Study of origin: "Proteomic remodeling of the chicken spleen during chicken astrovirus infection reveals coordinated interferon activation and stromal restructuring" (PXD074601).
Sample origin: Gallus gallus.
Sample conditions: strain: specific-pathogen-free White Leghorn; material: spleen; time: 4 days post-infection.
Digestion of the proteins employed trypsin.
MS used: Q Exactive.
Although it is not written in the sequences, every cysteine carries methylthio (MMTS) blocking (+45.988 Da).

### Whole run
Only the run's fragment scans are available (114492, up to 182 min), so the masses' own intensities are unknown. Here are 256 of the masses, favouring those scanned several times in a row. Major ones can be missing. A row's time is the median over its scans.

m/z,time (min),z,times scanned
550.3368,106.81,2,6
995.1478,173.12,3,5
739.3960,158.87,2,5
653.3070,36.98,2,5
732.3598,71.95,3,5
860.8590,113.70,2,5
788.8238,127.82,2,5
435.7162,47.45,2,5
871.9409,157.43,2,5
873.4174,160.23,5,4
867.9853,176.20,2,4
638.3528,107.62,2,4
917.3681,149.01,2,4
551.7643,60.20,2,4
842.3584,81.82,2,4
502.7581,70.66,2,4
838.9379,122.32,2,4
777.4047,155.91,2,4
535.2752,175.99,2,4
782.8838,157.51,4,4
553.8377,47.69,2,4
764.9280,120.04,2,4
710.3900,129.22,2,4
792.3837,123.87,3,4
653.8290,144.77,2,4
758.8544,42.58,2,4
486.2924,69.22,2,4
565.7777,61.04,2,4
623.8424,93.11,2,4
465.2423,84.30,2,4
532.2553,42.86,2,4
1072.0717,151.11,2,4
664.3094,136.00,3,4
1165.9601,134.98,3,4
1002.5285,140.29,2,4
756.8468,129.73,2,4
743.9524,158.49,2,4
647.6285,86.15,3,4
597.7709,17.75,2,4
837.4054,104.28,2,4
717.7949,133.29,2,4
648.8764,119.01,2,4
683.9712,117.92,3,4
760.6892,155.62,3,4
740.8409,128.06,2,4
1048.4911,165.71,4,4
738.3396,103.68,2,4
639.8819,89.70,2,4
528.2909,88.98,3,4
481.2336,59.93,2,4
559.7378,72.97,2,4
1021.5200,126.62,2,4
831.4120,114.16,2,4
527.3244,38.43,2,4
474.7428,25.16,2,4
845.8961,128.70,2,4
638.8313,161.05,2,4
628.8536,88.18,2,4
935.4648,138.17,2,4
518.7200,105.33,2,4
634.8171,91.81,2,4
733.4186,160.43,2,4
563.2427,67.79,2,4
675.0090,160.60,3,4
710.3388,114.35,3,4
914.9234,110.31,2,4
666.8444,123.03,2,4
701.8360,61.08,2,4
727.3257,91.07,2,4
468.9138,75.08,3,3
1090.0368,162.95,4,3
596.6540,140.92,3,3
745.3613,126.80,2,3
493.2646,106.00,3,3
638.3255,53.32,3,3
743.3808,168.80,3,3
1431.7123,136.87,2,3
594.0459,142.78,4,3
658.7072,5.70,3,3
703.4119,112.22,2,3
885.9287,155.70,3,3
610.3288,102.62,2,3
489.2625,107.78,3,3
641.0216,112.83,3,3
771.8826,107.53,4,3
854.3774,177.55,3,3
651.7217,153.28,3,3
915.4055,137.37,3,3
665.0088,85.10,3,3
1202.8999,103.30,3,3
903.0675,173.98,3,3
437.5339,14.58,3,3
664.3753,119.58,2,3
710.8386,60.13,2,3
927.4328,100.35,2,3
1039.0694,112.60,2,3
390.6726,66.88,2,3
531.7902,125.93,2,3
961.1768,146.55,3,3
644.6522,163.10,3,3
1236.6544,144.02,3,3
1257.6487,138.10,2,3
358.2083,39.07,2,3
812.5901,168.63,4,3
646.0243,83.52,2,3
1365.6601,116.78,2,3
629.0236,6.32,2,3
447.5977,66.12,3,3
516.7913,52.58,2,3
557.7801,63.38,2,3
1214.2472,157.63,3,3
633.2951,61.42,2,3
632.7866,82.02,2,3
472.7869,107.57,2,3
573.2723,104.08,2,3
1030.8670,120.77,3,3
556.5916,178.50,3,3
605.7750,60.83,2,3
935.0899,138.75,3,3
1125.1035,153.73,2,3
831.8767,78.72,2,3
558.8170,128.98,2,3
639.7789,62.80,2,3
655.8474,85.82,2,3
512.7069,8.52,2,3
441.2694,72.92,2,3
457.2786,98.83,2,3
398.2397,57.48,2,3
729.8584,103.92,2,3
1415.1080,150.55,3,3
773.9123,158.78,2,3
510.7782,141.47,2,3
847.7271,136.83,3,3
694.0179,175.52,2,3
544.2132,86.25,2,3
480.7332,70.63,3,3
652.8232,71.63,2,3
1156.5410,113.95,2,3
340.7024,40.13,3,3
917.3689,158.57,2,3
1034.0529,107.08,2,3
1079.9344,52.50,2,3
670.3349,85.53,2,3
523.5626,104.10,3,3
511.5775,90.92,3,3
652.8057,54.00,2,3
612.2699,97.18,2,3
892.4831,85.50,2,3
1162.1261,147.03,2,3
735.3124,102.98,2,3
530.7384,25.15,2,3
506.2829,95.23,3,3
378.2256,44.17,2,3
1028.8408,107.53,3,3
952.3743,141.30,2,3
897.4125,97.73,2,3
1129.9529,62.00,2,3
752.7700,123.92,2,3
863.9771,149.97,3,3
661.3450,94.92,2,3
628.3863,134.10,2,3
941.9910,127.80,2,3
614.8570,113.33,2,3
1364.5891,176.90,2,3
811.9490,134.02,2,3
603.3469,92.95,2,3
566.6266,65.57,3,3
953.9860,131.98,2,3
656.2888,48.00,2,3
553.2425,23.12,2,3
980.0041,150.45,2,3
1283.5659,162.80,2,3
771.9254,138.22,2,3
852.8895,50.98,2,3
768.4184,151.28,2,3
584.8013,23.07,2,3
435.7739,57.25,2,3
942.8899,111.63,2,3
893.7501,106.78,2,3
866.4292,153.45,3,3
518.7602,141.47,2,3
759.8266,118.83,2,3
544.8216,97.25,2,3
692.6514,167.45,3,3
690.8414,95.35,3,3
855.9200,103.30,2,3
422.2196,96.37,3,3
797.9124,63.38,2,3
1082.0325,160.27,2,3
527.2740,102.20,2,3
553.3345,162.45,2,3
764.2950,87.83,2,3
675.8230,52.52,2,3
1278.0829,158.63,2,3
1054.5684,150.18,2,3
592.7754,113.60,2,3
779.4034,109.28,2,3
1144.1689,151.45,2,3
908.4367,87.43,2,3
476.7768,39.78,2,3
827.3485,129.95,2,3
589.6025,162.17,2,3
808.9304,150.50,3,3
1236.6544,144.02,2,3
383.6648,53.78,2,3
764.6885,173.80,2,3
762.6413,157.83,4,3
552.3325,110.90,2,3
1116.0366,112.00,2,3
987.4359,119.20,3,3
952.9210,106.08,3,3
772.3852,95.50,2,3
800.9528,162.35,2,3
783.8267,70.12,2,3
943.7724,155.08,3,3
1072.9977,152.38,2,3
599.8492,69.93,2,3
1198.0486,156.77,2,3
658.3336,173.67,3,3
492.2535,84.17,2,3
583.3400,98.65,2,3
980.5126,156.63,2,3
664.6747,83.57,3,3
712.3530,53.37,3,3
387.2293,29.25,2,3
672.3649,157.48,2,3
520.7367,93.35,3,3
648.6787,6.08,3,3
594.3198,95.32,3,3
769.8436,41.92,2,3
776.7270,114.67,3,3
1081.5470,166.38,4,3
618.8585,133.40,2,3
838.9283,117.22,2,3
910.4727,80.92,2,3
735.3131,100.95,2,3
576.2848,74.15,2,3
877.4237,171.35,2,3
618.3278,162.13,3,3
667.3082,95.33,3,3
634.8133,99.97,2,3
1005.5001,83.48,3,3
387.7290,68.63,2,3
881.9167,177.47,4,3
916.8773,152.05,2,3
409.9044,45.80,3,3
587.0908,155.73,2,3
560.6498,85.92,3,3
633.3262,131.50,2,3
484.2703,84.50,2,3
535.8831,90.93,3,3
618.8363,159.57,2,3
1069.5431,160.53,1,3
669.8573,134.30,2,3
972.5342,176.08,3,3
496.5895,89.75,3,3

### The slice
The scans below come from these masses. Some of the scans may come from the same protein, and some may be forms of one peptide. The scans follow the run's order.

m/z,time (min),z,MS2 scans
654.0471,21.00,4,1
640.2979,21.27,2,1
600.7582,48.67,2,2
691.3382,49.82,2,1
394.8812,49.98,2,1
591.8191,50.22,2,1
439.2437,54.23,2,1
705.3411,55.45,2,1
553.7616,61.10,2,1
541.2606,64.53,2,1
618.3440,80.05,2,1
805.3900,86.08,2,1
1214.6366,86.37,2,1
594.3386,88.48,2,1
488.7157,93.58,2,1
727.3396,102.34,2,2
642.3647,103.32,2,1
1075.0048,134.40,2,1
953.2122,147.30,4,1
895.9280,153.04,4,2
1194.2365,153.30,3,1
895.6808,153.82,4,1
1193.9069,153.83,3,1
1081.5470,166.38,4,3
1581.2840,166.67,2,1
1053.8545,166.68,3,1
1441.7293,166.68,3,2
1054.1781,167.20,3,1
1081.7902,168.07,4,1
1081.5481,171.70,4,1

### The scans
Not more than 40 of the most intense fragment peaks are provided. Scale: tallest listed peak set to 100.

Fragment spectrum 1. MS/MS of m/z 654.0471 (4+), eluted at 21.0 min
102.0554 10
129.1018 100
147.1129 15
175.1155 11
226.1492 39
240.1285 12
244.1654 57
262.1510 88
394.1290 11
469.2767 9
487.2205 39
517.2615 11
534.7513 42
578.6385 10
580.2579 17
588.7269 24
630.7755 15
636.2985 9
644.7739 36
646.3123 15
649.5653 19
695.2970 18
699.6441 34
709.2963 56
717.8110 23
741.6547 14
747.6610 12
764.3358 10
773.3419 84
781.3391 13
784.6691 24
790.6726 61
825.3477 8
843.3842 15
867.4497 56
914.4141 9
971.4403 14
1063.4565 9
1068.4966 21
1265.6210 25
Call: RGTEREEDGEEEKPGAGGPDGSEPK
Confidence: 0.99
Alternatives: none in contention
Source protein: AIG1-type G domain-containing protein (A0A8V1A821)
Matched peaks: 147.1129: y1 +K | 244.1654: y2 +P | 517.2615: y5 +GSE | 843.3842: y9 | 914.4141: y10 +A | 971.4403: y11 +G | 1068.4966: y12 +P | 534.7513: y12 2+ | 487.2205: b8 2+ | 580.2579: b10 2+ +GE | 644.7739: b11 2+ +E | 709.2963: b12 2+ +E | 773.3419: b13 2+ +K | 699.6441: b20 3+ | 747.6610: b22 3+ +GS | 790.6726: b23 3+ +E | 129.1018: y1-H2O | 764.3358: b13-H2O 2+ | 102.0554: immonium E

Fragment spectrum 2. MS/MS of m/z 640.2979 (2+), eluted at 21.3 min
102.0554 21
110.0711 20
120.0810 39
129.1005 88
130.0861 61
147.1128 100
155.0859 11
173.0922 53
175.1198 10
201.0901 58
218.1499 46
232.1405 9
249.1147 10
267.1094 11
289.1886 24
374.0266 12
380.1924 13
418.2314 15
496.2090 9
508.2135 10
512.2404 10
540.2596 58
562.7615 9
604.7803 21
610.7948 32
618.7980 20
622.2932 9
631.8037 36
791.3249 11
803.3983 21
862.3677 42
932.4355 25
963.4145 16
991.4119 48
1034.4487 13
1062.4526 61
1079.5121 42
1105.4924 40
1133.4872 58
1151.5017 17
Call: AEFENRDEAAK
Confidence: 0.99
Alternatives: none in contention
Source protein: Polyadenylate-binding protein-interacting protein 1 (PAIP1, A0A8V0YQX8)
Matched peaks: 147.1128: y1 +K | 218.1499: y2 +A | 289.1886: y3 +A | 418.2314: y4 +E | 803.3983: y7 +NRD | 932.4355: y8 +E | 1079.5121: y9 +F | 540.2596: y9 2+ | 604.7803: y10 2+ +E | 201.0901: b2 +AE | 862.3677: b7 | 991.4119: b8 +E | 496.2090: b8 2+ | 1062.4526: b9 +A | 1133.4872: b10 +A | 129.1005: y1-H2O | 130.0861: y1-NH3 | 173.0922: a2 | 963.4145: a8 | 1034.4487: a9 | 1105.4924: a10 | 102.0554: immonium E | 120.0810: immonium F

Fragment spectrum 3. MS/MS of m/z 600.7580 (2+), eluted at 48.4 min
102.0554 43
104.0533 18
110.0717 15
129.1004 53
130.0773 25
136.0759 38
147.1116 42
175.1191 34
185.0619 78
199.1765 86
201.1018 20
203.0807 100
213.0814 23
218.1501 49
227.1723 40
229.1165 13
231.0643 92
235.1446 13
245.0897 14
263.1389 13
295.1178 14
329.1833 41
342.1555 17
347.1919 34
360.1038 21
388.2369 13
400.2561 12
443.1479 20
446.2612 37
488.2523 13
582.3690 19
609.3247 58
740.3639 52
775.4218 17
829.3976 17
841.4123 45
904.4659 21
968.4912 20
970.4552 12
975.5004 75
Call: DDETMYVEAK
Confidence: 0.99
Alternatives: none in contention
Source protein: Arp2/3 complex 34 kDa subunit (ARPC2, A0A8V0Z9S5)
Matched peaks: 147.1116: y1 +K | 218.1501: y2 +A | 347.1919: y3 +E | 446.2612: y4 +V | 609.3247: y5 +Y | 740.3639: y6 +M | 841.4123: y7 +T | 970.4552: y8 +E | 231.0643: b2 +DD | 360.1038: b3 +E | 329.1833: y3-H2O | 229.1165: VE internal | 235.1446: YV-CO internal | 263.1389: YV internal | 102.0554: immonium E | 104.0533: immonium M | 136.0759: immonium Y

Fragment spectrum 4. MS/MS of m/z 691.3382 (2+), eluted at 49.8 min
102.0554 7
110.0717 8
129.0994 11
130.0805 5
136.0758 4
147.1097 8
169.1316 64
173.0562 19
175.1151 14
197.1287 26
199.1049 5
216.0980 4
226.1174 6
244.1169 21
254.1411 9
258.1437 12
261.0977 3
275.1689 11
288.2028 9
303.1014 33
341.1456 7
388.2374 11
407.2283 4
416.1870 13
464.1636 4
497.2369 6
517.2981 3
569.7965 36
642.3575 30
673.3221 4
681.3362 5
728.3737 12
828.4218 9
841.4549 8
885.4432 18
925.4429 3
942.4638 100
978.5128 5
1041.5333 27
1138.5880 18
Call: DGAPVGGGEPQELR
Confidence: 0.99
Alternatives: none in contention
Source protein: AIG1-type G domain-containing protein (A0A8V1A821)
Matched peaks: 288.2028: y2 +LR | 642.3575: y5 +PQE | 828.4218: y7 +GE | 885.4432: y8 +G | 942.4638: y9 +G | 1041.5333: y10 +V | 1138.5880: y11 +P | 569.7965: y11 2+ | 173.0562: b2 +DG | 341.1456: b4 +AP | 497.2369: b6 +VG | 925.4429: y9-NH3 | 216.0980: a3 | 197.1287: PV internal | 226.1174: PQ internal | 102.0554: immonium E

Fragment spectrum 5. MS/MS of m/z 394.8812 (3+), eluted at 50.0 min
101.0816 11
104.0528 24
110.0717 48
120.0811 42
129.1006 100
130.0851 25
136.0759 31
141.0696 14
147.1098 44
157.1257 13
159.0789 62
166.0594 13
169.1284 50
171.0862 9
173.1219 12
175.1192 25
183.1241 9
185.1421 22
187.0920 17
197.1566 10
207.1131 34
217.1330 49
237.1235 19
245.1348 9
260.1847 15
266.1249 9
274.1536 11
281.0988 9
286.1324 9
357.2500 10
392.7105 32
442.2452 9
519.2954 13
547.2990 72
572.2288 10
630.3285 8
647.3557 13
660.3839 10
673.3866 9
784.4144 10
Call: DAIVHQAGMLK
Confidence: 0.90
Alternatives: none in contention
Source protein: Arp2/3 complex 34 kDa subunit (ARPC2, A0A8V0Z9S5)
Matched peaks: 519.2954: y5 | 647.3557: y6 +Q | 784.4144: y7 +H | 392.7105: y7 2+ | 442.2452: y8 2+ +V | 130.0851: y1-NH3 | 630.3285: y6-NH3 | 159.0789: a2 | 104.0528: immonium M | 110.0717: immonium H

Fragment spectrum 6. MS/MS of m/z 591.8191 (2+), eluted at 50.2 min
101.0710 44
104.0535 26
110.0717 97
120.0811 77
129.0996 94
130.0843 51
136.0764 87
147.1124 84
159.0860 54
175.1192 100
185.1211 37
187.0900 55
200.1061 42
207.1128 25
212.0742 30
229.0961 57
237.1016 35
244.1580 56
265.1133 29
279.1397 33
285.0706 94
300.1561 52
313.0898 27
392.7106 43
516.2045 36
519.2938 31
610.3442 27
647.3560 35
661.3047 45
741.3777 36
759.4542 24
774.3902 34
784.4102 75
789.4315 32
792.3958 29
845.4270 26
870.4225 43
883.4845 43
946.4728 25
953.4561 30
Same neutral mass as scan 5, in a different charge state and at about the same time. Shared peaks include that scan's y5, y6, y7 and y7 2+.
Call: DAIVHQAGMLK
Confidence: 0.99
Alternatives: none in contention
Source protein: Arp2/3 complex 34 kDa subunit (ARPC2, A0A8V0Z9S5)
Matched peaks: 147.1124: y1 +K | 519.2938: y5 | 647.3560: y6 +Q | 784.4102: y7 +H | 392.7106: y7 2+ | 883.4845: y8 +V | 300.1561: b3 +DAI | 792.3958: b8 | 130.0843: y1-NH3 | 774.3902: b8-H2O | 101.0710: immonium Q | 104.0535: immonium M | 110.0717: immonium H

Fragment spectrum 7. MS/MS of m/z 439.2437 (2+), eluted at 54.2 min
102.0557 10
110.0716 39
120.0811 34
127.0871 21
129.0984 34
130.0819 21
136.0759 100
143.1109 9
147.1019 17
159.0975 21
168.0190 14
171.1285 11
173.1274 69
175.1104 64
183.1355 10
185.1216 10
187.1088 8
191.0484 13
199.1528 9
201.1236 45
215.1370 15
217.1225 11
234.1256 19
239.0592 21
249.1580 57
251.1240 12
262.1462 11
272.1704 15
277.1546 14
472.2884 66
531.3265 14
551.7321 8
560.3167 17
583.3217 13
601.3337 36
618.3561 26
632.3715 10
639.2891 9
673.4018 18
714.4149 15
Call: YLEPLSR
Confidence: 0.99
Alternatives: none in contention
Source protein: Glutathione S-transferase kappa (GSTK1, F1N9G6)
Matched peaks: 472.2884: y4 | 601.3337: y5 +E | 714.4149: y6 +L | 277.1546: b2 +YL | 583.3217: y5-H2O | 249.1580: a2 | 102.0557: immonium E | 136.0759: immonium Y

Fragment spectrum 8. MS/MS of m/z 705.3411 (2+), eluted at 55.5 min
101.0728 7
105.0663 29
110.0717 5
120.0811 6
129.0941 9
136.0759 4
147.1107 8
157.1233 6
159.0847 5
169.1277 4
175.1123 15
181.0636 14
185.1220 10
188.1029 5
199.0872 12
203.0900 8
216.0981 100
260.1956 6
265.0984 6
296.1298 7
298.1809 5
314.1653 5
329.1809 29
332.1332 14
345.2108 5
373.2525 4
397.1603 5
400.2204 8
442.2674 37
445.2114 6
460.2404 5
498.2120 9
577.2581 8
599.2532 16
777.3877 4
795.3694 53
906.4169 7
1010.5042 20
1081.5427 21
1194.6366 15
Call: SQLASQPVTTTCK
Confidence: 0.99
Alternatives: none in contention
Source protein: AIG1-type G domain-containing protein (A0A8V1A821)
Matched peaks: 147.1107: y1 +K | 397.1603: y3 +TC | 498.2120: y4 +T | 599.2532: y5 +T | 795.3694: y7 +PV | 216.0981: b2 +SQ | 329.1809: b3 +L | 400.2204: b4 +A | 906.4169: y8-NH3 | 188.1029: a2

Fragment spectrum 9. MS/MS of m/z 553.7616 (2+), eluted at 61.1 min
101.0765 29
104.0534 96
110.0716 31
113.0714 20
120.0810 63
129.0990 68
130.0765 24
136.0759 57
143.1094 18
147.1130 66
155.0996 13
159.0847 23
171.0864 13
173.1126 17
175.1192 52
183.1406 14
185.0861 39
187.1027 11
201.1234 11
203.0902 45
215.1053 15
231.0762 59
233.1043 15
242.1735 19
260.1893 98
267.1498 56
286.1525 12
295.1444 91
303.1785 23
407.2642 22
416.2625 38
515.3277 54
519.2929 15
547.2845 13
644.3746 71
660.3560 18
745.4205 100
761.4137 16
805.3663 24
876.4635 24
Call: DDMTEVIQR
Confidence: 0.99
Alternatives: none in contention
Source protein: Polyadenylate-binding protein-interacting protein 1 (PAIP1, A0A8V0YQX8)
Matched peaks: 175.1192: y1 +R | 303.1785: y2 +Q | 416.2625: y3 +I | 515.3277: y4 +V | 644.3746: y5 +E | 745.4205: y6 +T | 876.4635: y7 +M | 286.1525: y2-NH3 | 104.0534: immonium M

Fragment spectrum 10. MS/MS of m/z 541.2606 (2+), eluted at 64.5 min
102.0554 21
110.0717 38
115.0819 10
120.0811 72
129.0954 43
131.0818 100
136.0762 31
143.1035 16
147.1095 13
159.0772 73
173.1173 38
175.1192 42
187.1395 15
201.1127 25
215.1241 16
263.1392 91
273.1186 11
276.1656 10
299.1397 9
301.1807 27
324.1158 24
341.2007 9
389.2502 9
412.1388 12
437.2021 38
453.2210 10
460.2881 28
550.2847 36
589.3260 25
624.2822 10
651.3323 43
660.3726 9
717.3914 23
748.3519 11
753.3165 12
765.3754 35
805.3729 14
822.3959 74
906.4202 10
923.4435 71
Call: SATGNTLLCR
Confidence: 0.99
Alternatives: none in contention
Source protein: AIG1-type G domain-containing protein (A0A8V1A821)
Matched peaks: 175.1192: y1 +R | 324.1158: y2 +C | 437.2021: y3 +L | 550.2847: y4 +L | 651.3323: y5 +T | 765.3754: y6 +N | 822.3959: y7 +G | 923.4435: y8 +T | 159.0772: b2 +SA | 748.3519: y6-NH3 | 805.3729: y7-NH3 | 906.4202: y8-NH3 | 453.2210: y8-H2O 2+ | 131.0818: a2 | 273.1186: TGN internal

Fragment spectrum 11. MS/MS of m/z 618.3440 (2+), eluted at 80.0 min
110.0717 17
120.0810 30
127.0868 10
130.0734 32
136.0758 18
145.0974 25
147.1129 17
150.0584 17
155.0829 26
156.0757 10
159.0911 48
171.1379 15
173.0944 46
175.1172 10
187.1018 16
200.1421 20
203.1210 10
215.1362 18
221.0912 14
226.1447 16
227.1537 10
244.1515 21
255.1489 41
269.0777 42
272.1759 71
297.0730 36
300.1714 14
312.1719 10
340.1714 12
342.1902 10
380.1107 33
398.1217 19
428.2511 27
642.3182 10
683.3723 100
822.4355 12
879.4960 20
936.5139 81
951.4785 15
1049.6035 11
Call: WLGPVPSAPSPK
Confidence: 0.99
Alternatives: none in contention
Source protein: Glutathione S-transferase kappa (GSTK1, F1N9G6)
Matched peaks: 147.1129: y1 +K | 428.2511: y4 +PSP | 683.3723: y7 +PSA | 342.1902: y7 2+ | 879.4960: y9 +PV | 936.5139: y10 +G | 1049.6035: y11 +L | 300.1714: b2 +WL | 272.1759: a2 | 159.0911: immonium W

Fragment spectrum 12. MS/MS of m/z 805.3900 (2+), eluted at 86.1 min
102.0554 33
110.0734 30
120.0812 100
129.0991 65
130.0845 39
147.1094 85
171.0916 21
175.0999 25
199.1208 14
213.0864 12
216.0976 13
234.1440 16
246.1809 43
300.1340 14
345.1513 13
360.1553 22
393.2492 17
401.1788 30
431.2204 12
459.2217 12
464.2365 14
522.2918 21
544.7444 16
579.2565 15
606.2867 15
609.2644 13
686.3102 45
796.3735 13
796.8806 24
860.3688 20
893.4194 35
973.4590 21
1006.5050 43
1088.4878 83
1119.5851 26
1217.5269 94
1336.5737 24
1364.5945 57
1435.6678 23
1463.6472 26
Call: REDLGDSSLDEFVK
Confidence: 0.99
Alternatives: none in contention
Source protein: AIG1-type G domain-containing protein (A0A8V1A821)
Matched peaks: 246.1809: y2 +VK | 393.2492: y3 +F | 522.2918: y4 +E | 401.1788: b3 +RED | 686.3102: b6 +LGD | 860.3688: b8 +SS | 973.4590: b9 +L | 1088.4878: b10 +D | 544.7444: b10 2+ | 1217.5269: b11 +E | 609.2644: b11 2+ | 1364.5945: b12 +F | 130.0845: y1-NH3 | 1435.6678: y13-H2O | 796.3735: prec-H2O 2+ | 796.8806: prec-NH3 2+ | 102.0554: immonium E | 120.0812: immonium F
Probably co-isolated: SSSTELLNSLDTESK, charge 2, m/z 805.89; its peaks: 234.1440: y2 | 464.2365: y4 | 893.4194: y8 | 1006.5050: y9 | 1119.5851: y10

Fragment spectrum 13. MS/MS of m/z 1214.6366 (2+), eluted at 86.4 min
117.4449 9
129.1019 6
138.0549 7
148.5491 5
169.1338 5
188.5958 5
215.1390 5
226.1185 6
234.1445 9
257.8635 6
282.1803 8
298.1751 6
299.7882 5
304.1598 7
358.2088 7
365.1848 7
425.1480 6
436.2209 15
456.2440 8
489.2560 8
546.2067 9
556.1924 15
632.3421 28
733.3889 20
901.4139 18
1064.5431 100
Call: VSIPSSGPEMSKPQVAVTPVAMSK as its M+1 isotope
Confidence: 0.90
Alternatives: none in contention
Source protein: Polyadenylate-binding protein-interacting protein 1 (PAIP1, A0A8V0YQX8)
Matched peaks: 234.1445: y2 +SK | 365.1848: y3 +M | 436.2209: y4 +A | 632.3421: y6 +PV | 733.3889: y7 +T | 1064.5431: y21 2+ | 129.1019: y1-H2O | 282.1803: b3-H2O | 226.1185: PQ internal | 298.1751: SIP internal

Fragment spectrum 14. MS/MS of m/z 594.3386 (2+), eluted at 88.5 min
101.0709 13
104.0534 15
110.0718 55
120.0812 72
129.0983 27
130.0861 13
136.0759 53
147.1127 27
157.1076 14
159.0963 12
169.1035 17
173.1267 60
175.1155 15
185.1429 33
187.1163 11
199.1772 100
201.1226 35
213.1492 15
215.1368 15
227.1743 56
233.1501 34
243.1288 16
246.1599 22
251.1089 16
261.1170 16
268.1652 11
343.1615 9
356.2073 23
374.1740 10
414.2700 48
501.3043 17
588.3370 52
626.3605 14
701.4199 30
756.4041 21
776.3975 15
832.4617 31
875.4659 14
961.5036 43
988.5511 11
Call: LLEMISSPAVK
Confidence: 0.99
Alternatives: none in contention
Source protein: Glutathione S-transferase kappa (GSTK1, F1N9G6)
Matched peaks: 147.1127: y1 +K | 414.2700: y4 +PAV | 501.3043: y5 +S | 588.3370: y6 +S | 701.4199: y7 +I | 832.4617: y8 +M | 961.5036: y9 +E | 227.1743: b2 +LL | 130.0861: y1-NH3 | 756.4041: b7-H2O | 173.1267: IS-CO internal | 201.1226: IS internal | 268.1652: PAV internal | 343.1615: SSPA internal | 374.1740: LEM internal | 104.0534: immonium M

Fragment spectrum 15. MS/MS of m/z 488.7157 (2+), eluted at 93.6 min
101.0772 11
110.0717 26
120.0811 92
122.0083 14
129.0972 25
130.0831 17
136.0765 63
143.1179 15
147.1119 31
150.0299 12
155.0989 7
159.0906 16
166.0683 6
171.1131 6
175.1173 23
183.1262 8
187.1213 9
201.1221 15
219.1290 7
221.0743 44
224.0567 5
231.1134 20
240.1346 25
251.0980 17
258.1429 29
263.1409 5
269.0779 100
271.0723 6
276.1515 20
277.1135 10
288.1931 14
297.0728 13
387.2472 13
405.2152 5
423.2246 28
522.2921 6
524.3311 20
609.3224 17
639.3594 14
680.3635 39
Call: CFASVFEK
Confidence: 0.99
Alternatives: none in contention
Source protein: Arp2/3 complex 34 kDa subunit (ARPC2, A0A8V0Z9S5)
Matched peaks: 147.1119: y1 +K | 276.1515: y2 +E | 423.2246: y3 +F | 522.2921: y4 +V | 609.3224: y5 +S | 680.3635: y6 +A | 297.0728: b2 +CF | 258.1429: y2-H2O | 405.2152: y3-H2O | 122.0083: a1 | 269.0779: a2 | 120.0811: immonium F

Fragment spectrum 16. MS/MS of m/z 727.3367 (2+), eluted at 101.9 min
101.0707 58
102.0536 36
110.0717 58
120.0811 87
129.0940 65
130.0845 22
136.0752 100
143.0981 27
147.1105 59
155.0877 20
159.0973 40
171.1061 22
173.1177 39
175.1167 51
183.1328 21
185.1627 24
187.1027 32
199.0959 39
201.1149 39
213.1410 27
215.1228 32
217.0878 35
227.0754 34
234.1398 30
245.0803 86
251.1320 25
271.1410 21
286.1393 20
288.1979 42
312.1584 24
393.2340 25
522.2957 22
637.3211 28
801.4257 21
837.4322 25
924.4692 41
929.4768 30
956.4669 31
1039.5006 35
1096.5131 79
Call: EDLGDSSLDEFVK
Confidence: 0.99
Alternatives: none in contention
Source protein: AIG1-type G domain-containing protein (A0A8V1A821)
Matched peaks: 147.1105: y1 +K | 522.2957: y4 +EFV | 637.3211: y5 +D | 837.4322: y7 +SL | 924.4692: y8 +S | 1039.5006: y9 +D | 1096.5131: y10 +G | 245.0803: b2 +ED | 130.0845: y1-NH3 | 102.0536: a1 | 286.1393: DLG internal | 120.0811: immonium F

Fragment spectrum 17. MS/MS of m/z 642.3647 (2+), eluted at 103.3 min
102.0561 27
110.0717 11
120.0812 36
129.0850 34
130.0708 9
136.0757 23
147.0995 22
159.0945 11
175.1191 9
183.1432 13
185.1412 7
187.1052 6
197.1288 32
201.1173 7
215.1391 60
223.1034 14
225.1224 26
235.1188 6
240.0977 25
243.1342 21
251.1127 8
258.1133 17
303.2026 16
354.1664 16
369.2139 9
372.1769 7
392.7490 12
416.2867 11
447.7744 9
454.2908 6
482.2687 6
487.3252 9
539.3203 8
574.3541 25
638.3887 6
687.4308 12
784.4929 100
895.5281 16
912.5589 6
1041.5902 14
Call: ELEQPLSALGVK
Confidence: 0.99
Alternatives: none in contention
Source protein: BCL2 associated athano 1 (BAG1, F1NPL0)
Matched peaks: 303.2026: y3 +GVK | 416.2867: y4 +L | 487.3252: y5 +A | 574.3541: y6 +S | 687.4308: y7 +L | 784.4929: y8 +P | 392.7490: y8 2+ | 912.5589: y9 +Q | 1041.5902: y10 +E | 243.1342: b2 +EL | 372.1769: b3 +E | 895.5281: y9-NH3 | 447.7744: y9-H2O 2+ | 225.1224: b2-H2O | 354.1664: b3-H2O | 102.0561: a1 | 215.1391: a2 | 369.2139: PLSA internal | 539.3203: PLSALG internal

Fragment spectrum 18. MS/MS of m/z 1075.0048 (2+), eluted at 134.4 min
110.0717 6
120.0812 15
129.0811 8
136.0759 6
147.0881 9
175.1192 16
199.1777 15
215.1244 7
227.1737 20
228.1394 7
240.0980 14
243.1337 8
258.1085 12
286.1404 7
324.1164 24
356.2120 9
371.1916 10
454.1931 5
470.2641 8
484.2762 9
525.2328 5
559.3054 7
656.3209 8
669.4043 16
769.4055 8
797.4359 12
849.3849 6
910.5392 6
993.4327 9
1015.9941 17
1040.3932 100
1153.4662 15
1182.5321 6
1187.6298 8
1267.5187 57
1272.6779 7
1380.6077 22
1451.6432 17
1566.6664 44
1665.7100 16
Call: ILEQVDAINLPENFNDCR
Confidence: 0.99
Alternatives: none in contention
Source protein: BCL2 associated athano 1 (BAG1, F1NPL0)
Matched peaks: 175.1192: y1 +R | 324.1164: y2 +C | 1040.3932: y8 | 1153.4662: y9 +L | 1267.5187: y10 +N | 1380.6077: y11 +I | 1451.6432: y12 +A | 1566.6664: y13 +D | 1665.7100: y14 +V | 227.1737: b2 +IL | 356.2120: b3 +E | 484.2762: b4 +Q | 769.4055: b7 +VDA | 199.1777: a2 | 240.0980: EQ-H2O internal | 243.1337: LE internal | 258.1085: EQ internal | 286.1404: VDA internal | 371.1916: LEQ internal | 470.2641: LEQV internal | 120.0812: immonium F

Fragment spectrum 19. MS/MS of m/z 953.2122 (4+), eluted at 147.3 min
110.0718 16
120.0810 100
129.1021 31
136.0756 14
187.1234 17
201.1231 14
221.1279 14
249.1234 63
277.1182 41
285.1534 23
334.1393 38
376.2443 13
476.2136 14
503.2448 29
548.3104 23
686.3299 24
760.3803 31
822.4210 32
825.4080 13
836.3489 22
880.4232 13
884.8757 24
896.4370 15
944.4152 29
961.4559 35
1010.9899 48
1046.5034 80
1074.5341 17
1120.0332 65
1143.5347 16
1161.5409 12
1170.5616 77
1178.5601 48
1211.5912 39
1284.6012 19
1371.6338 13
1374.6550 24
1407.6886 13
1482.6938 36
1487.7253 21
Call: FEGAAAGNKPEAVEVTFADFDGVLYHISNPN[Deamidated]GDKTK
Confidence: 0.95
Alternatives: none in contention
Source protein: Arp2/3 complex 34 kDa subunit (ARPC2, A0A8V0Z9S5)
Matched peaks: 548.3104: y5 | 760.3803: y7 +PN[Deamidated] | 961.4559: y9 +SN | 1074.5341: y10 +I | 1211.5912: y11 +H | 1374.6550: y12 +Y | 1487.7253: y13 +L | 822.4210: y15 2+ +GV | 1010.9899: y18 2+ +DFD | 1046.5034: y19 2+ +A | 1120.0332: y20 2+ +F | 1170.5616: y21 2+ +T | 1284.6012: y23 2+ +EV | 1482.6938: y27 2+ | 1178.5601: y34 3+ | 277.1182: b2 +FE | 334.1393: b3 +G | 476.2136: b5 +AA | 1143.5347: b12 | 1371.6338: b14 +VE | 686.3299: b14 2+ | 129.1021: y1-H2O | 944.4152: y9-NH3 | 1161.5409: y21-H2O 2+ | 249.1234: a2 | 201.1231: VT internal | 110.0718: immonium H | 120.0810: immonium F | 136.0756: immonium Y

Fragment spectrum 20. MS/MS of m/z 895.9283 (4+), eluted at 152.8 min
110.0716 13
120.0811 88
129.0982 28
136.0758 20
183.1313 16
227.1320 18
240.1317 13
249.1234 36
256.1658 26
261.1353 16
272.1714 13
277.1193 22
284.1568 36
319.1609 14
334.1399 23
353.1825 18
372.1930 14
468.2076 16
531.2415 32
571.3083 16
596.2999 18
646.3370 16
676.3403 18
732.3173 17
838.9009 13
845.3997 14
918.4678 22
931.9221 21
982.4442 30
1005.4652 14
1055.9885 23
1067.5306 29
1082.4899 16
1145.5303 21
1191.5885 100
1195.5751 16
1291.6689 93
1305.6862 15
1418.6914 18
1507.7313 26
Relative to scan 19, the neutral mass is about 229.14 Da lighter. Recurring here: scan 19's b2 and b3. Moved by the same mass, divided by the ion's charge: scan 19's y7 to 531.2415 (y5 here), y9 to 732.3173 (y7 here), y10 to 845.3997 (y8 here), y12 to 1145.5303 (y10 here), y20 2+ to 1005.4652 (y18 2+ here).
Call: FEGAAAGNKPEAVEVTFADFDGVLYHISNPN[Deamidated]GDK
Confidence: 0.90
Alternatives: none in contention
Source protein: Arp2/3 complex 34 kDa subunit (ARPC2, A0A8V0Z9S5)
Matched peaks: 319.1609: y3 +GDK | 531.2415: y5 +PN[Deamidated] | 732.3173: y7 +SN | 845.3997: y8 +I | 1145.5303: y10 +YH | 838.9009: y15 2+ | 1005.4652: y18 2+ +FAD | 1055.9885: y19 2+ +T | 277.1193: b2 +FE | 334.1399: b3 +G | 249.1234: a2 | 110.0716: immonium H | 120.0811: immonium F | 136.0758: immonium Y

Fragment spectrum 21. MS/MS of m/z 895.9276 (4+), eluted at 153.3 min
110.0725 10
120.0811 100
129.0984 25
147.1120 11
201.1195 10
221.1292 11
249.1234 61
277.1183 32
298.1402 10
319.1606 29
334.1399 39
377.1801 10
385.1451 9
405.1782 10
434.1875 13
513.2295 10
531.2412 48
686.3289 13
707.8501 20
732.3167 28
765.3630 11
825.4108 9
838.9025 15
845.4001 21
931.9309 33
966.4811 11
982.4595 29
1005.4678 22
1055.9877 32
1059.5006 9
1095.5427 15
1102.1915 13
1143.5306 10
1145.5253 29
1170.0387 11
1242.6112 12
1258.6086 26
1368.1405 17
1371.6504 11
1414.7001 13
The same precursor as scan 20. The peaks in common include that scan's y3, y5, y7, y8, y10, y15 2+, y18 2+ and y19 2+.
Call: FEGAAAGNKPEAVEVTFADFDGVLYHISNPN[Deamidated]GDK
Confidence: 0.98
Alternatives: none in contention
Source protein: Arp2/3 complex 34 kDa subunit (ARPC2, A0A8V0Z9S5)
Matched peaks: 147.1120: y1 +K | 319.1606: y3 +GD | 434.1875: y4 +N[Deamidated] | 531.2412: y5 +P | 732.3167: y7 +SN | 845.4001: y8 +I | 982.4595: y9 +H | 1145.5253: y10 +Y | 1258.6086: y11 +L | 1414.7001: y13 +GV | 707.8501: y13 2+ | 765.3630: y14 2+ +D | 838.9025: y15 2+ +F | 931.9309: y17 2+ +AD | 1005.4678: y18 2+ +F | 1055.9877: y19 2+ +T | 1170.0387: y21 2+ +EV | 1368.1405: y25 2+ | 1059.5006: y30 3+ | 1102.1915: y32 3+ +GA | 277.1183: b2 +FE | 334.1399: b3 +G | 405.1782: b4 +A | 1143.5306: b12 | 1242.6112: b13 +V | 1371.6504: b14 +E | 686.3289: b14 2+ | 513.2295: y5-H2O | 249.1234: a2 | 377.1801: a4 | 298.1402: PEA internal | 110.0725: immonium H | 120.0811: immonium F

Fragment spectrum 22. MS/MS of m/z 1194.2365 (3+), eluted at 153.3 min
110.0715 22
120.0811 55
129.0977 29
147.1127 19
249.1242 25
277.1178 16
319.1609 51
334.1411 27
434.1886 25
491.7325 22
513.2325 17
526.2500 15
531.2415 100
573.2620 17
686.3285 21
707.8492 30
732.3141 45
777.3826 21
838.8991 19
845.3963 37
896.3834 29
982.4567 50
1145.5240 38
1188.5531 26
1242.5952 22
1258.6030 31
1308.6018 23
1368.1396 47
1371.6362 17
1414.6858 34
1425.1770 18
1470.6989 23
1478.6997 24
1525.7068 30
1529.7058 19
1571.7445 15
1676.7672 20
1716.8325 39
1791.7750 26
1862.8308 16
The same neutral mass as scan 20, at another charge. Recurring here: that scan's b2, b3, y3, y5, y7, y8, y10 and y15 2+.
Call: FEGAAAGNKPEAVEVTFADFDGVLYHISNPN[Deamidated]GDK
Confidence: 0.99
Alternatives: none in contention
Source protein: Arp2/3 complex 34 kDa subunit (ARPC2, A0A8V0Z9S5)
Matched peaks: 147.1127: y1 +K | 319.1609: y3 +GD | 434.1886: y4 +N[Deamidated] | 531.2415: y5 +P | 732.3141: y7 +SN | 845.3963: y8 +I | 982.4567: y9 +H | 491.7325: y9 2+ | 1145.5240: y10 +Y | 573.2620: y10 2+ | 1258.6030: y11 +L | 1414.6858: y13 +GV | 707.8492: y13 2+ | 1529.7058: y14 +D | 1676.7672: y15 +F | 838.8991: y15 2+ | 1862.8308: y17 +AD | 1368.1396: y25 2+ | 277.1178: b2 +FE | 334.1411: b3 +G | 1242.5952: b13 | 1371.6362: b14 +E | 686.3285: b14 2+ | 1470.6989: b15 +V | 1571.7445: b16 +T | 1425.1770: b27 2+ | 1525.7068: b29 2+ +SN | 513.2325: y5-H2O | 777.3826: b16-H2O 2+ | 249.1242: a2 | 1188.5531: prec-NH3 3+ | 526.2500: PEAVE internal | 110.0715: immonium H | 120.0811: immonium F

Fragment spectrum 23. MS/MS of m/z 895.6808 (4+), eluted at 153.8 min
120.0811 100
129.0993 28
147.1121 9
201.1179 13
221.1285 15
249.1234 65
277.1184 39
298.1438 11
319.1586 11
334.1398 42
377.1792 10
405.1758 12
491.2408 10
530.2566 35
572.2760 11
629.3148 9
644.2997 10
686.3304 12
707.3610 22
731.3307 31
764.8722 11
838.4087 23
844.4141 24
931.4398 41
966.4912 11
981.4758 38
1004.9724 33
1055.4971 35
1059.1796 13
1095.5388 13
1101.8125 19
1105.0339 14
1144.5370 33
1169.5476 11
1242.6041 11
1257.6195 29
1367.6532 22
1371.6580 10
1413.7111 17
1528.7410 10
Relative to scan 21, the neutral mass is about 0.99 Da lighter. Recurring here: scan 21's b2, b3, b4, b13, b14, b14 2+, y1 and y3. Shifted by that mass: scan 21's y5 to 530.2566, y7 to 731.3307, y8 to 844.4141, y9 to 981.4758, y10 to 1144.5370.
Call: FEGAAAGNKPEAVEVTFADFDGVLYHISNPNGDK
Confidence: 0.99
Alternatives: none in contention
Source protein: Arp2/3 complex 34 kDa subunit (ARPC2, A0A8V0Z9S5)
Matched peaks: 147.1121: y1 +K | 319.1586: y3 +GD | 530.2566: y5 +PN | 644.2997: y6 +N | 731.3307: y7 +S | 844.4141: y8 +I | 981.4758: y9 +H | 491.2408: y9 2+ | 1144.5370: y10 +Y | 1257.6195: y11 +L | 629.3148: y11 2+ | 1413.7111: y13 +GV | 707.3610: y13 2+ | 1528.7410: y14 +D | 764.8722: y14 2+ | 838.4087: y15 2+ +F | 931.4398: y17 2+ +AD | 1004.9724: y18 2+ +F | 1055.4971: y19 2+ +T | 1105.0339: y20 2+ +V | 1169.5476: y21 2+ +E | 1367.6532: y25 2+ | 1059.1796: y30 3+ | 277.1184: b2 +FE | 334.1398: b3 +G | 405.1758: b4 +A | 572.2760: b12 2+ | 1242.6041: b13 +V | 1371.6580: b14 +E | 686.3304: b14 2+ | 249.1234: a2 | 377.1792: a4 | 120.0811: immonium F

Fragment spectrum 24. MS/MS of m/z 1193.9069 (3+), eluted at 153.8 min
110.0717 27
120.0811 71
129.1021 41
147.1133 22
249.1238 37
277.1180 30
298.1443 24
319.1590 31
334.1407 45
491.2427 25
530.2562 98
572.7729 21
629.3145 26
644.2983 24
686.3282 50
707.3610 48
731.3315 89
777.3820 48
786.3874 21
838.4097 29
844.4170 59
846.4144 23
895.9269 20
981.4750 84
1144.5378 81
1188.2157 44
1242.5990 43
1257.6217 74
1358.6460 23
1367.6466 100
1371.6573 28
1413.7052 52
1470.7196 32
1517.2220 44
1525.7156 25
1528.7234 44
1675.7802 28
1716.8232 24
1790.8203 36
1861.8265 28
The same neutral mass as scan 23, at another charge and at about the same time. Shared peaks include scan 23's y10, y11, y11 2+, y13, y13 2+, y14, y15 2+ and y25 2+.
Call: FEGAAAGNKPEAVEVTFADFDGVLYHISNPNGDK
Confidence: 0.99
Alternatives: none in contention
Source protein: Arp2/3 complex 34 kDa subunit (ARPC2, A0A8V0Z9S5)
Matched peaks: 147.1133: y1 +K | 319.1590: y3 +GD | 530.2562: y5 +PN | 644.2983: y6 +N | 731.3315: y7 +S | 844.4170: y8 +I | 981.4750: y9 +H | 491.2427: y9 2+ | 1144.5378: y10 +Y | 572.7729: y10 2+ | 1257.6217: y11 +L | 629.3145: y11 2+ | 1413.7052: y13 +GV | 707.3610: y13 2+ | 1528.7234: y14 +D | 1675.7802: y15 +F | 838.4097: y15 2+ | 1790.8203: y16 +D | 895.9269: y16 2+ | 1367.6466: y25 2+ | 1517.2220: y28 2+ +GNK | 1716.8232: y33 2+ | 277.1180: b2 +FE | 334.1407: b3 +G | 846.4144: b9 | 1242.5990: b13 | 1371.6573: b14 +E | 686.3282: b14 2+ | 1470.7196: b15 +V | 786.3874: b16 2+ +T | 1525.7156: b29 2+ | 129.1021: y1-H2O | 1358.6460: y25-H2O 2+ | 777.3820: b16-H2O 2+ | 249.1238: a2 | 1188.2157: prec-NH3 3+ | 110.0717: immonium H | 120.0811: immonium F

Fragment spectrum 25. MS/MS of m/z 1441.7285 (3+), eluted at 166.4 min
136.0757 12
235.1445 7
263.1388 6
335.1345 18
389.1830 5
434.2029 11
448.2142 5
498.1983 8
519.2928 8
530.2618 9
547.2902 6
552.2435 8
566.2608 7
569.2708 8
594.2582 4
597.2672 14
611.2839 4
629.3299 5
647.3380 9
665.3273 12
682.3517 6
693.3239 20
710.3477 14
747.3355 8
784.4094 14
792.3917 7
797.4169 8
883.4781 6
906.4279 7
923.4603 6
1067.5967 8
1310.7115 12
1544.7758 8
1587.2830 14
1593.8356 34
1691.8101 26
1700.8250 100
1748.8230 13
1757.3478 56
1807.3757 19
Relative to scan 6, the neutral mass is about 3140.54 Da heavier. The peaks in common include that scan's y5, y7 and y8.
Call: VYGNYLVNPESGYNVSLLYDLENLPADKDAIVHQAGMLK
Confidence: 0.90
Alternatives: none in contention
Source protein: Arp2/3 complex 34 kDa subunit (ARPC2, A0A8V0Z9S5)
Matched peaks: 519.2928: y5 | 784.4094: y7 +HQ | 883.4781: y8 +V | 1067.5967: y10 +AI | 1310.7115: y12 +KD | 1593.8356: y15 +PAD | 797.4169: y15 2+ | 263.1388: b2 +VY | 434.2029: b4 +GN | 597.2672: b5 +Y | 710.3477: b6 +L | 923.4603: b8 +VN | 693.3239: b6-NH3 | 792.3917: b7-NH3 | 906.4279: b8-NH3 | 235.1445: a2 | 569.2708: a5 | 682.3517: a6 | 335.1345: YGN internal | 448.2142: GNYL internal | 498.1983: YGNY internal | 136.0757: immonium Y

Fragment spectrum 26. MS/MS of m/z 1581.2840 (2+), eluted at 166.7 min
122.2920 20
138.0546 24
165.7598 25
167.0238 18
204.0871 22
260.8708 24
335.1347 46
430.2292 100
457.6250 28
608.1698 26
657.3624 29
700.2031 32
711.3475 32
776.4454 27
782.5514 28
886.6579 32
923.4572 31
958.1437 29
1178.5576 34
Call: VYGNYLVNPESGYNVSLLYDLENLPADK as its M+2 isotope
Confidence: 0.55
Alternatives: none in contention
Source protein: Arp2/3 complex 34 kDa subunit (ARPC2, A0A8V0Z9S5), if the peptide is right
Matched peaks: 430.2292: y4 | 657.3624: y6 +NL | 923.4572: b8 | 335.1347: YGN internal

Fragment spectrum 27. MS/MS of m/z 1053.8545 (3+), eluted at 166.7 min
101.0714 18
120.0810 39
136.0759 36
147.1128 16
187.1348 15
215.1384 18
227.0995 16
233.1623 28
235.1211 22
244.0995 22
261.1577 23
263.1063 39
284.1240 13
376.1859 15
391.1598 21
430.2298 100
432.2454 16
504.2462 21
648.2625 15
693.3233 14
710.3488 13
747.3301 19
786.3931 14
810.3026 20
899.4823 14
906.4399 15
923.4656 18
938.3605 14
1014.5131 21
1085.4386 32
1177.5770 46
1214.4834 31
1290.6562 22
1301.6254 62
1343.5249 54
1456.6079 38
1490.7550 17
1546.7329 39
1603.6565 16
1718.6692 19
Call: VYGNYLVNPESGYNVSLLYDLENLPADK
Confidence: 0.90
Alternatives: none in contention
Source protein: Arp2/3 complex 34 kDa subunit (ARPC2, A0A8V0Z9S5)
Matched peaks: 147.1128: y1 +K | 430.2298: y4 +PAD | 786.3931: y7 +ENL | 899.4823: y8 +L | 1014.5131: y9 +D | 1177.5770: y10 +Y | 1290.6562: y11 +L | 1490.7550: y13 +SL | 710.3488: b6 | 923.4656: b8 +VN | 693.3233: b6-NH3 | 906.4399: b8-NH3 | 284.1240: PAD internal | 648.2625: PESGYN internal | 136.0759: immonium Y
Probably co-isolated: LFQDFLEEFQNCDGEVK, charge 2, m/z 1053.96; its peaks: 261.1577: b2 | 432.2454: y4 | 504.2462: b4 | 1085.4386: y9 | 1214.4834: y10 | 1343.5249: y11 | 1456.6079: y12

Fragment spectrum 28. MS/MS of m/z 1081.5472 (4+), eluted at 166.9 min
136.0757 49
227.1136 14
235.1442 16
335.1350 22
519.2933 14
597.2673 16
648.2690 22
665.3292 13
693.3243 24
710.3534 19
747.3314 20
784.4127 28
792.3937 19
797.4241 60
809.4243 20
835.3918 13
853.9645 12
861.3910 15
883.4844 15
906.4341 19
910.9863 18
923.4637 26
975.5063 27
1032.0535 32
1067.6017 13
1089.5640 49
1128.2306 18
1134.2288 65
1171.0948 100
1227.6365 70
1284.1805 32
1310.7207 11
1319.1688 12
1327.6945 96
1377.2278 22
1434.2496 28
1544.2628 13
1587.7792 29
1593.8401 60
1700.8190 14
The same neutral mass as scan 25, in a different charge state and at about the same time. Recurring here: scan 25's b8, y5, y7, y8, y10, y12, y15 and y15 2+.
Call: VYGNYLVNPESGYNVSLLYDLENLPADKDAIVHQAGMLK
Confidence: 0.99
Alternatives: none in contention
Source protein: Arp2/3 complex 34 kDa subunit (ARPC2, A0A8V0Z9S5)
Matched peaks: 519.2933: y5 | 784.4127: y7 +HQ | 883.4844: y8 +V | 1067.6017: y10 +AI | 1310.7207: y12 +KD | 1593.8401: y15 +PAD | 797.4241: y15 2+ | 853.9645: y16 2+ +L | 910.9863: y17 2+ +N | 975.5063: y18 2+ +E | 1032.0535: y19 2+ +L | 1089.5640: y20 2+ +D | 1171.0948: y21 2+ +Y | 1227.6365: y22 2+ +L | 1284.1805: y23 2+ +L | 1327.6945: y24 2+ +S | 1377.2278: y25 2+ +V | 1434.2496: y26 2+ +N | 597.2673: b5 | 710.3534: b6 +L | 809.4243: b7 +V | 923.4637: b8 +N | 693.3243: b6-NH3 | 792.3937: b7-NH3 | 906.4341: b8-NH3 | 235.1442: a2 | 335.1350: YGN internal | 136.0757: immonium Y

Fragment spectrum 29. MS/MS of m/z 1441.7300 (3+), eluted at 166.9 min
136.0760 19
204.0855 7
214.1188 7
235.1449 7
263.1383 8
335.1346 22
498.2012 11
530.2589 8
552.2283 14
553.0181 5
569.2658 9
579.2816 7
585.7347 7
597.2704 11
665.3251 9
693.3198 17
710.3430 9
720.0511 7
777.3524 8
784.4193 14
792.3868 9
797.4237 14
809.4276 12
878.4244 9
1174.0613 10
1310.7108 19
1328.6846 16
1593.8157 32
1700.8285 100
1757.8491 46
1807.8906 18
The same precursor as scan 25. Recurring here: that scan's b2, b5, b6, y7, y12, y15 and y15 2+.
Call: VYGNYLVNPESGYNVSLLYDLENLPADKDAIVHQAGMLK
Confidence: 0.60
Alternatives: none in contention
Source protein: Arp2/3 complex 34 kDa subunit (ARPC2, A0A8V0Z9S5), if the peptide is right
Matched peaks: 784.4193: y7 | 1310.7108: y12 | 1593.8157: y15 +PAD | 797.4237: y15 2+ | 1700.8285: y31 2+ | 1757.8491: y32 2+ +N | 263.1383: b2 +VY | 597.2704: b5 +GNY | 710.3430: b6 +L | 809.4276: b7 +V | 693.3198: b6-NH3 | 792.3868: b7-NH3 | 235.1449: a2 | 569.2658: a5 | 214.1188: VN internal | 335.1346: YGN internal | 136.0760: immonium Y

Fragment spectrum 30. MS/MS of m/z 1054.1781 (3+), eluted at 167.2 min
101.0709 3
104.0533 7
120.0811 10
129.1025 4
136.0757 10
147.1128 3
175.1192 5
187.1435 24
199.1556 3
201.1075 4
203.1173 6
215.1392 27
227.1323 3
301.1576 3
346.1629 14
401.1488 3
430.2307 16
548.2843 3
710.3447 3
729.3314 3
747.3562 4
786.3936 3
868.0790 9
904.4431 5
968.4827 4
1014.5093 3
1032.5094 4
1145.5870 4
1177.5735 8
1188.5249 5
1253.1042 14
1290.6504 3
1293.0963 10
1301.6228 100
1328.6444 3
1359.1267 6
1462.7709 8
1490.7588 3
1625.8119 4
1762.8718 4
Compared with scan 27, the neutral mass is about 0.97 Da heavier. Recurring here: that scan's b6, y1, y4, y7, y9, y10, y11 and y13.
Call: VYGNYLVN[Deamidated]PESGYNVSLLYDLENLPADK
Confidence: 0.65
Alternatives: VYGNYLVNPESGYN[Deamidated]VSLLYDLENLPADK - 0.20
Source protein: Arp2/3 complex 34 kDa subunit (ARPC2, A0A8V0Z9S5), if the peptide is right
Matched peaks (top candidate): 147.1128: y1 +K | 430.2307: y4 +PAD | 786.3936: y7 +ENL | 1014.5093: y9 +DL | 1177.5735: y10 +Y | 1290.6504: y11 +L | 1490.7588: y13 +SL | 710.3447: b6 | 129.1025: y1-H2O | 136.0757: immonium Y

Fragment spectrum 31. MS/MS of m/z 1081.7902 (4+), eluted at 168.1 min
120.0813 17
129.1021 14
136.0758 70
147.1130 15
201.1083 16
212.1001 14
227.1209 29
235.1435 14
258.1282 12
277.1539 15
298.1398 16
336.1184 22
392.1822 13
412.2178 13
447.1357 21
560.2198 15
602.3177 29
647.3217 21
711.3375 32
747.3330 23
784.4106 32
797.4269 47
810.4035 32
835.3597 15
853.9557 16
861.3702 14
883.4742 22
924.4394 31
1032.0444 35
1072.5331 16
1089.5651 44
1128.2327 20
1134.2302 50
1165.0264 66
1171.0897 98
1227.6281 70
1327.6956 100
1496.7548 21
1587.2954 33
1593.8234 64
Against scan 25, this peptide measures about 0.97 Da heavier. The peaks in common include that scan's y7, y8, y15 and y15 2+. Moved by the same mass: that scan's b8 to 924.4394.
Call: VYGN[Deamidated]YLVNPESGYNVSLLYDLENLPADKDAIVHQAGMLK
Confidence: 0.80
Alternatives: none in contention
Source protein: Arp2/3 complex 34 kDa subunit (ARPC2, A0A8V0Z9S5), if the peptide is right
Matched peaks: 147.1130: y1 +K | 784.4106: y7 | 883.4742: y8 +V | 1496.7548: y14 | 1593.8234: y15 +P | 797.4269: y15 2+ | 853.9557: y16 2+ +L | 1032.0444: y19 2+ +LEN | 1089.5651: y20 2+ +D | 1171.0897: y21 2+ +Y | 1227.6281: y22 2+ +L | 1327.6956: y24 2+ +SL | 1134.2302: y31 3+ | 711.3375: b6 | 810.4035: b7 +V | 924.4394: b8 +N | 129.1021: y1-H2O | 235.1435: a2 | 212.1001: NP internal | 277.1539: YL internal | 336.1184: YGN[Deamidated] internal | 392.1822: N[Deamidated]YL internal | 412.2178: PADK internal | 136.0758: immonium Y

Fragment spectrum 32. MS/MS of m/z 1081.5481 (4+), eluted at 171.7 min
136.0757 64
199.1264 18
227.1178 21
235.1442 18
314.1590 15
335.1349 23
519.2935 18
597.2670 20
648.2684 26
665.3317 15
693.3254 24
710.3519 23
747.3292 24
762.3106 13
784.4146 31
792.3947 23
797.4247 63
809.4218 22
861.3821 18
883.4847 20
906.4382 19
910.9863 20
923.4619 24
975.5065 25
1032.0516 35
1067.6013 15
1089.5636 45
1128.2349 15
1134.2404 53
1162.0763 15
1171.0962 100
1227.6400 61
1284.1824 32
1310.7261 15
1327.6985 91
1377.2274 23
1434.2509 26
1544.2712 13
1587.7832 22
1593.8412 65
The same neutral mass as scan 25, in a different charge state, but 5 min later. Recurring here: that scan's b8, y5, y7, y8, y10, y12, y15 and y15 2+.
Call: VYGNYLVNPESGYNVSLLYDLENLPADKDAIVHQAGMLK
Confidence: 0.99
Alternatives: none in contention
Source protein: Arp2/3 complex 34 kDa subunit (ARPC2, A0A8V0Z9S5)
Matched peaks: 519.2935: y5 | 784.4146: y7 +HQ | 883.4847: y8 +V | 1067.6013: y10 +AI | 1310.7261: y12 +KD | 1593.8412: y15 +PAD | 797.4247: y15 2+ | 910.9863: y17 2+ +NL | 975.5065: y18 2+ +E | 1032.0516: y19 2+ +L | 1089.5636: y20 2+ +D | 1171.0962: y21 2+ +Y | 1227.6400: y22 2+ +L | 1284.1824: y23 2+ +L | 1327.6985: y24 2+ +S | 1377.2274: y25 2+ +V | 1434.2509: y26 2+ +N | 1134.2404: y31 3+ | 597.2670: b5 | 710.3519: b6 +L | 809.4218: b7 +V | 923.4619: b8 +N | 693.3254: b6-NH3 | 792.3947: b7-NH3 | 906.4382: b8-NH3 | 235.1442: a2 | 335.1349: YGN internal | 136.0757: immonium Y

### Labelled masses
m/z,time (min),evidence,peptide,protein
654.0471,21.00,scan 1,RGTEREEDGEEEKPGAGGPDGSEPK,AIG1-type G domain-containing protein (A0A8V1A821)
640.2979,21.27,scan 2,AEFENRDEAAK,PAIP1
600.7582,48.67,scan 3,DDETMYVEAK,ARPC2
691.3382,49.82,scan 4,DGAPVGGGEPQELR,AIG1-type G domain-containing protein (A0A8V1A821)
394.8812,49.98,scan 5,DAIVHQAGMLK,ARPC2
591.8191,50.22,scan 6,DAIVHQAGMLK,ARPC2
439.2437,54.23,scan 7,YLEPLSR,GSTK1
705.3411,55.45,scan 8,SQLASQPVTTTCK,AIG1-type G domain-containing protein (A0A8V1A821)
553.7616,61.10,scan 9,DDMTEVIQR,PAIP1
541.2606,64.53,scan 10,SATGNTLLCR,AIG1-type G domain-containing protein (A0A8V1A821)
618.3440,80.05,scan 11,WLGPVPSAPSPK,GSTK1
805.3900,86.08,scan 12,REDLGDSSLDEFVK,AIG1-type G domain-containing protein (A0A8V1A821)
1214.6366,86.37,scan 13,VSIPSSGPEMSKPQVAVTPVAMSK as its M+1 isotope,PAIP1
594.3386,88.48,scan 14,LLEMISSPAVK,GSTK1
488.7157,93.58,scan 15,CFASVFEK,ARPC2
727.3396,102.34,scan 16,EDLGDSSLDEFVK,AIG1-type G domain-containing protein (A0A8V1A821)
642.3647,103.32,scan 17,ELEQPLSALGVK,BAG1
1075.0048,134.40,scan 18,ILEQVDAINLPENFNDCR,BAG1
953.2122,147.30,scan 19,FEGAAAGNKPEAVEVTFADFDGVLYHISNPN[Deamidated]GDKTK,ARPC2
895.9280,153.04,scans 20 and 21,FEGAAAGNKPEAVEVTFADFDGVLYHISNPN[Deamidated]GDK,ARPC2
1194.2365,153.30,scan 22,FEGAAAGNKPEAVEVTFADFDGVLYHISNPN[Deamidated]GDK,ARPC2
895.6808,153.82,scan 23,FEGAAAGNKPEAVEVTFADFDGVLYHISNPNGDK,ARPC2
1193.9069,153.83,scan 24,FEGAAAGNKPEAVEVTFADFDGVLYHISNPNGDK,ARPC2
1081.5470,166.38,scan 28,VYGNYLVNPESGYNVSLLYDLENLPADKDAIVHQAGMLK,ARPC2
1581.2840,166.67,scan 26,VYGNYLVNPESGYNVSLLYDLENLPADK as its M+2 isotope (uncertain),"ARPC2, if the peptide is right"
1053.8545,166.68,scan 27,VYGNYLVNPESGYNVSLLYDLENLPADK,ARPC2
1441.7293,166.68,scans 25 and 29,VYGNYLVNPESGYNVSLLYDLENLPADKDAIVHQAGMLK,ARPC2
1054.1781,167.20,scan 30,VYGNYLVN[Deamidated]PESGYNVSLLYDLENLPADK (uncertain),"ARPC2, if the peptide is right"
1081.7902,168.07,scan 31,VYGN[Deamidated]YLVNPESGYNVSLLYDLENLPADKDAIVHQAGMLK (uncertain),"ARPC2, if the peptide is right"
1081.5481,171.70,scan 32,VYGNYLVNPESGYNVSLLYDLENLPADKDAIVHQAGMLK,ARPC2

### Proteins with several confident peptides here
- Scans 1, 4, 8, 10, 12 and 16: 6 peptides of AIG1-type G domain-containing protein (A0A8V1A821). These scans cover residues 32-56, 90-103, 115-124, 129-141 and 228-241 of its 402 residues.
- Scans 2, 9 and 13: 3 peptides of Polyadenylate-binding protein-interacting protein 1 (PAIP1, A0A8V0YQX8). These scans cover residues 89-112, 238-248 and 330-338 of its 474 residues.
- Scans 3, 5, 6, 15, 19, 20, 21, 22, 23, 24, 25, 27, 28 and 32: 7 peptides of Arp2/3 complex 34 kDa subunit (ARPC2, A0A8V0Z9S5). These scans cover residues 19-54, 79-117, 120-127 and 148-157 of its 368 residues. Scans 26, 29, 30 and 31 may belong here too.
- Scans 7, 11 and 14: 3 peptides of Glutathione S-transferase kappa (GSTK1, F1N9G6). These scans cover residues 111-117, 153-163 and 212-223 of its 224 residues.
- Scans 17 and 18: 2 peptides of BCL2 associated athano 1 (BAG1, F1NPL0). These scans cover residues 63-74 and 152-169 of its 209 residues.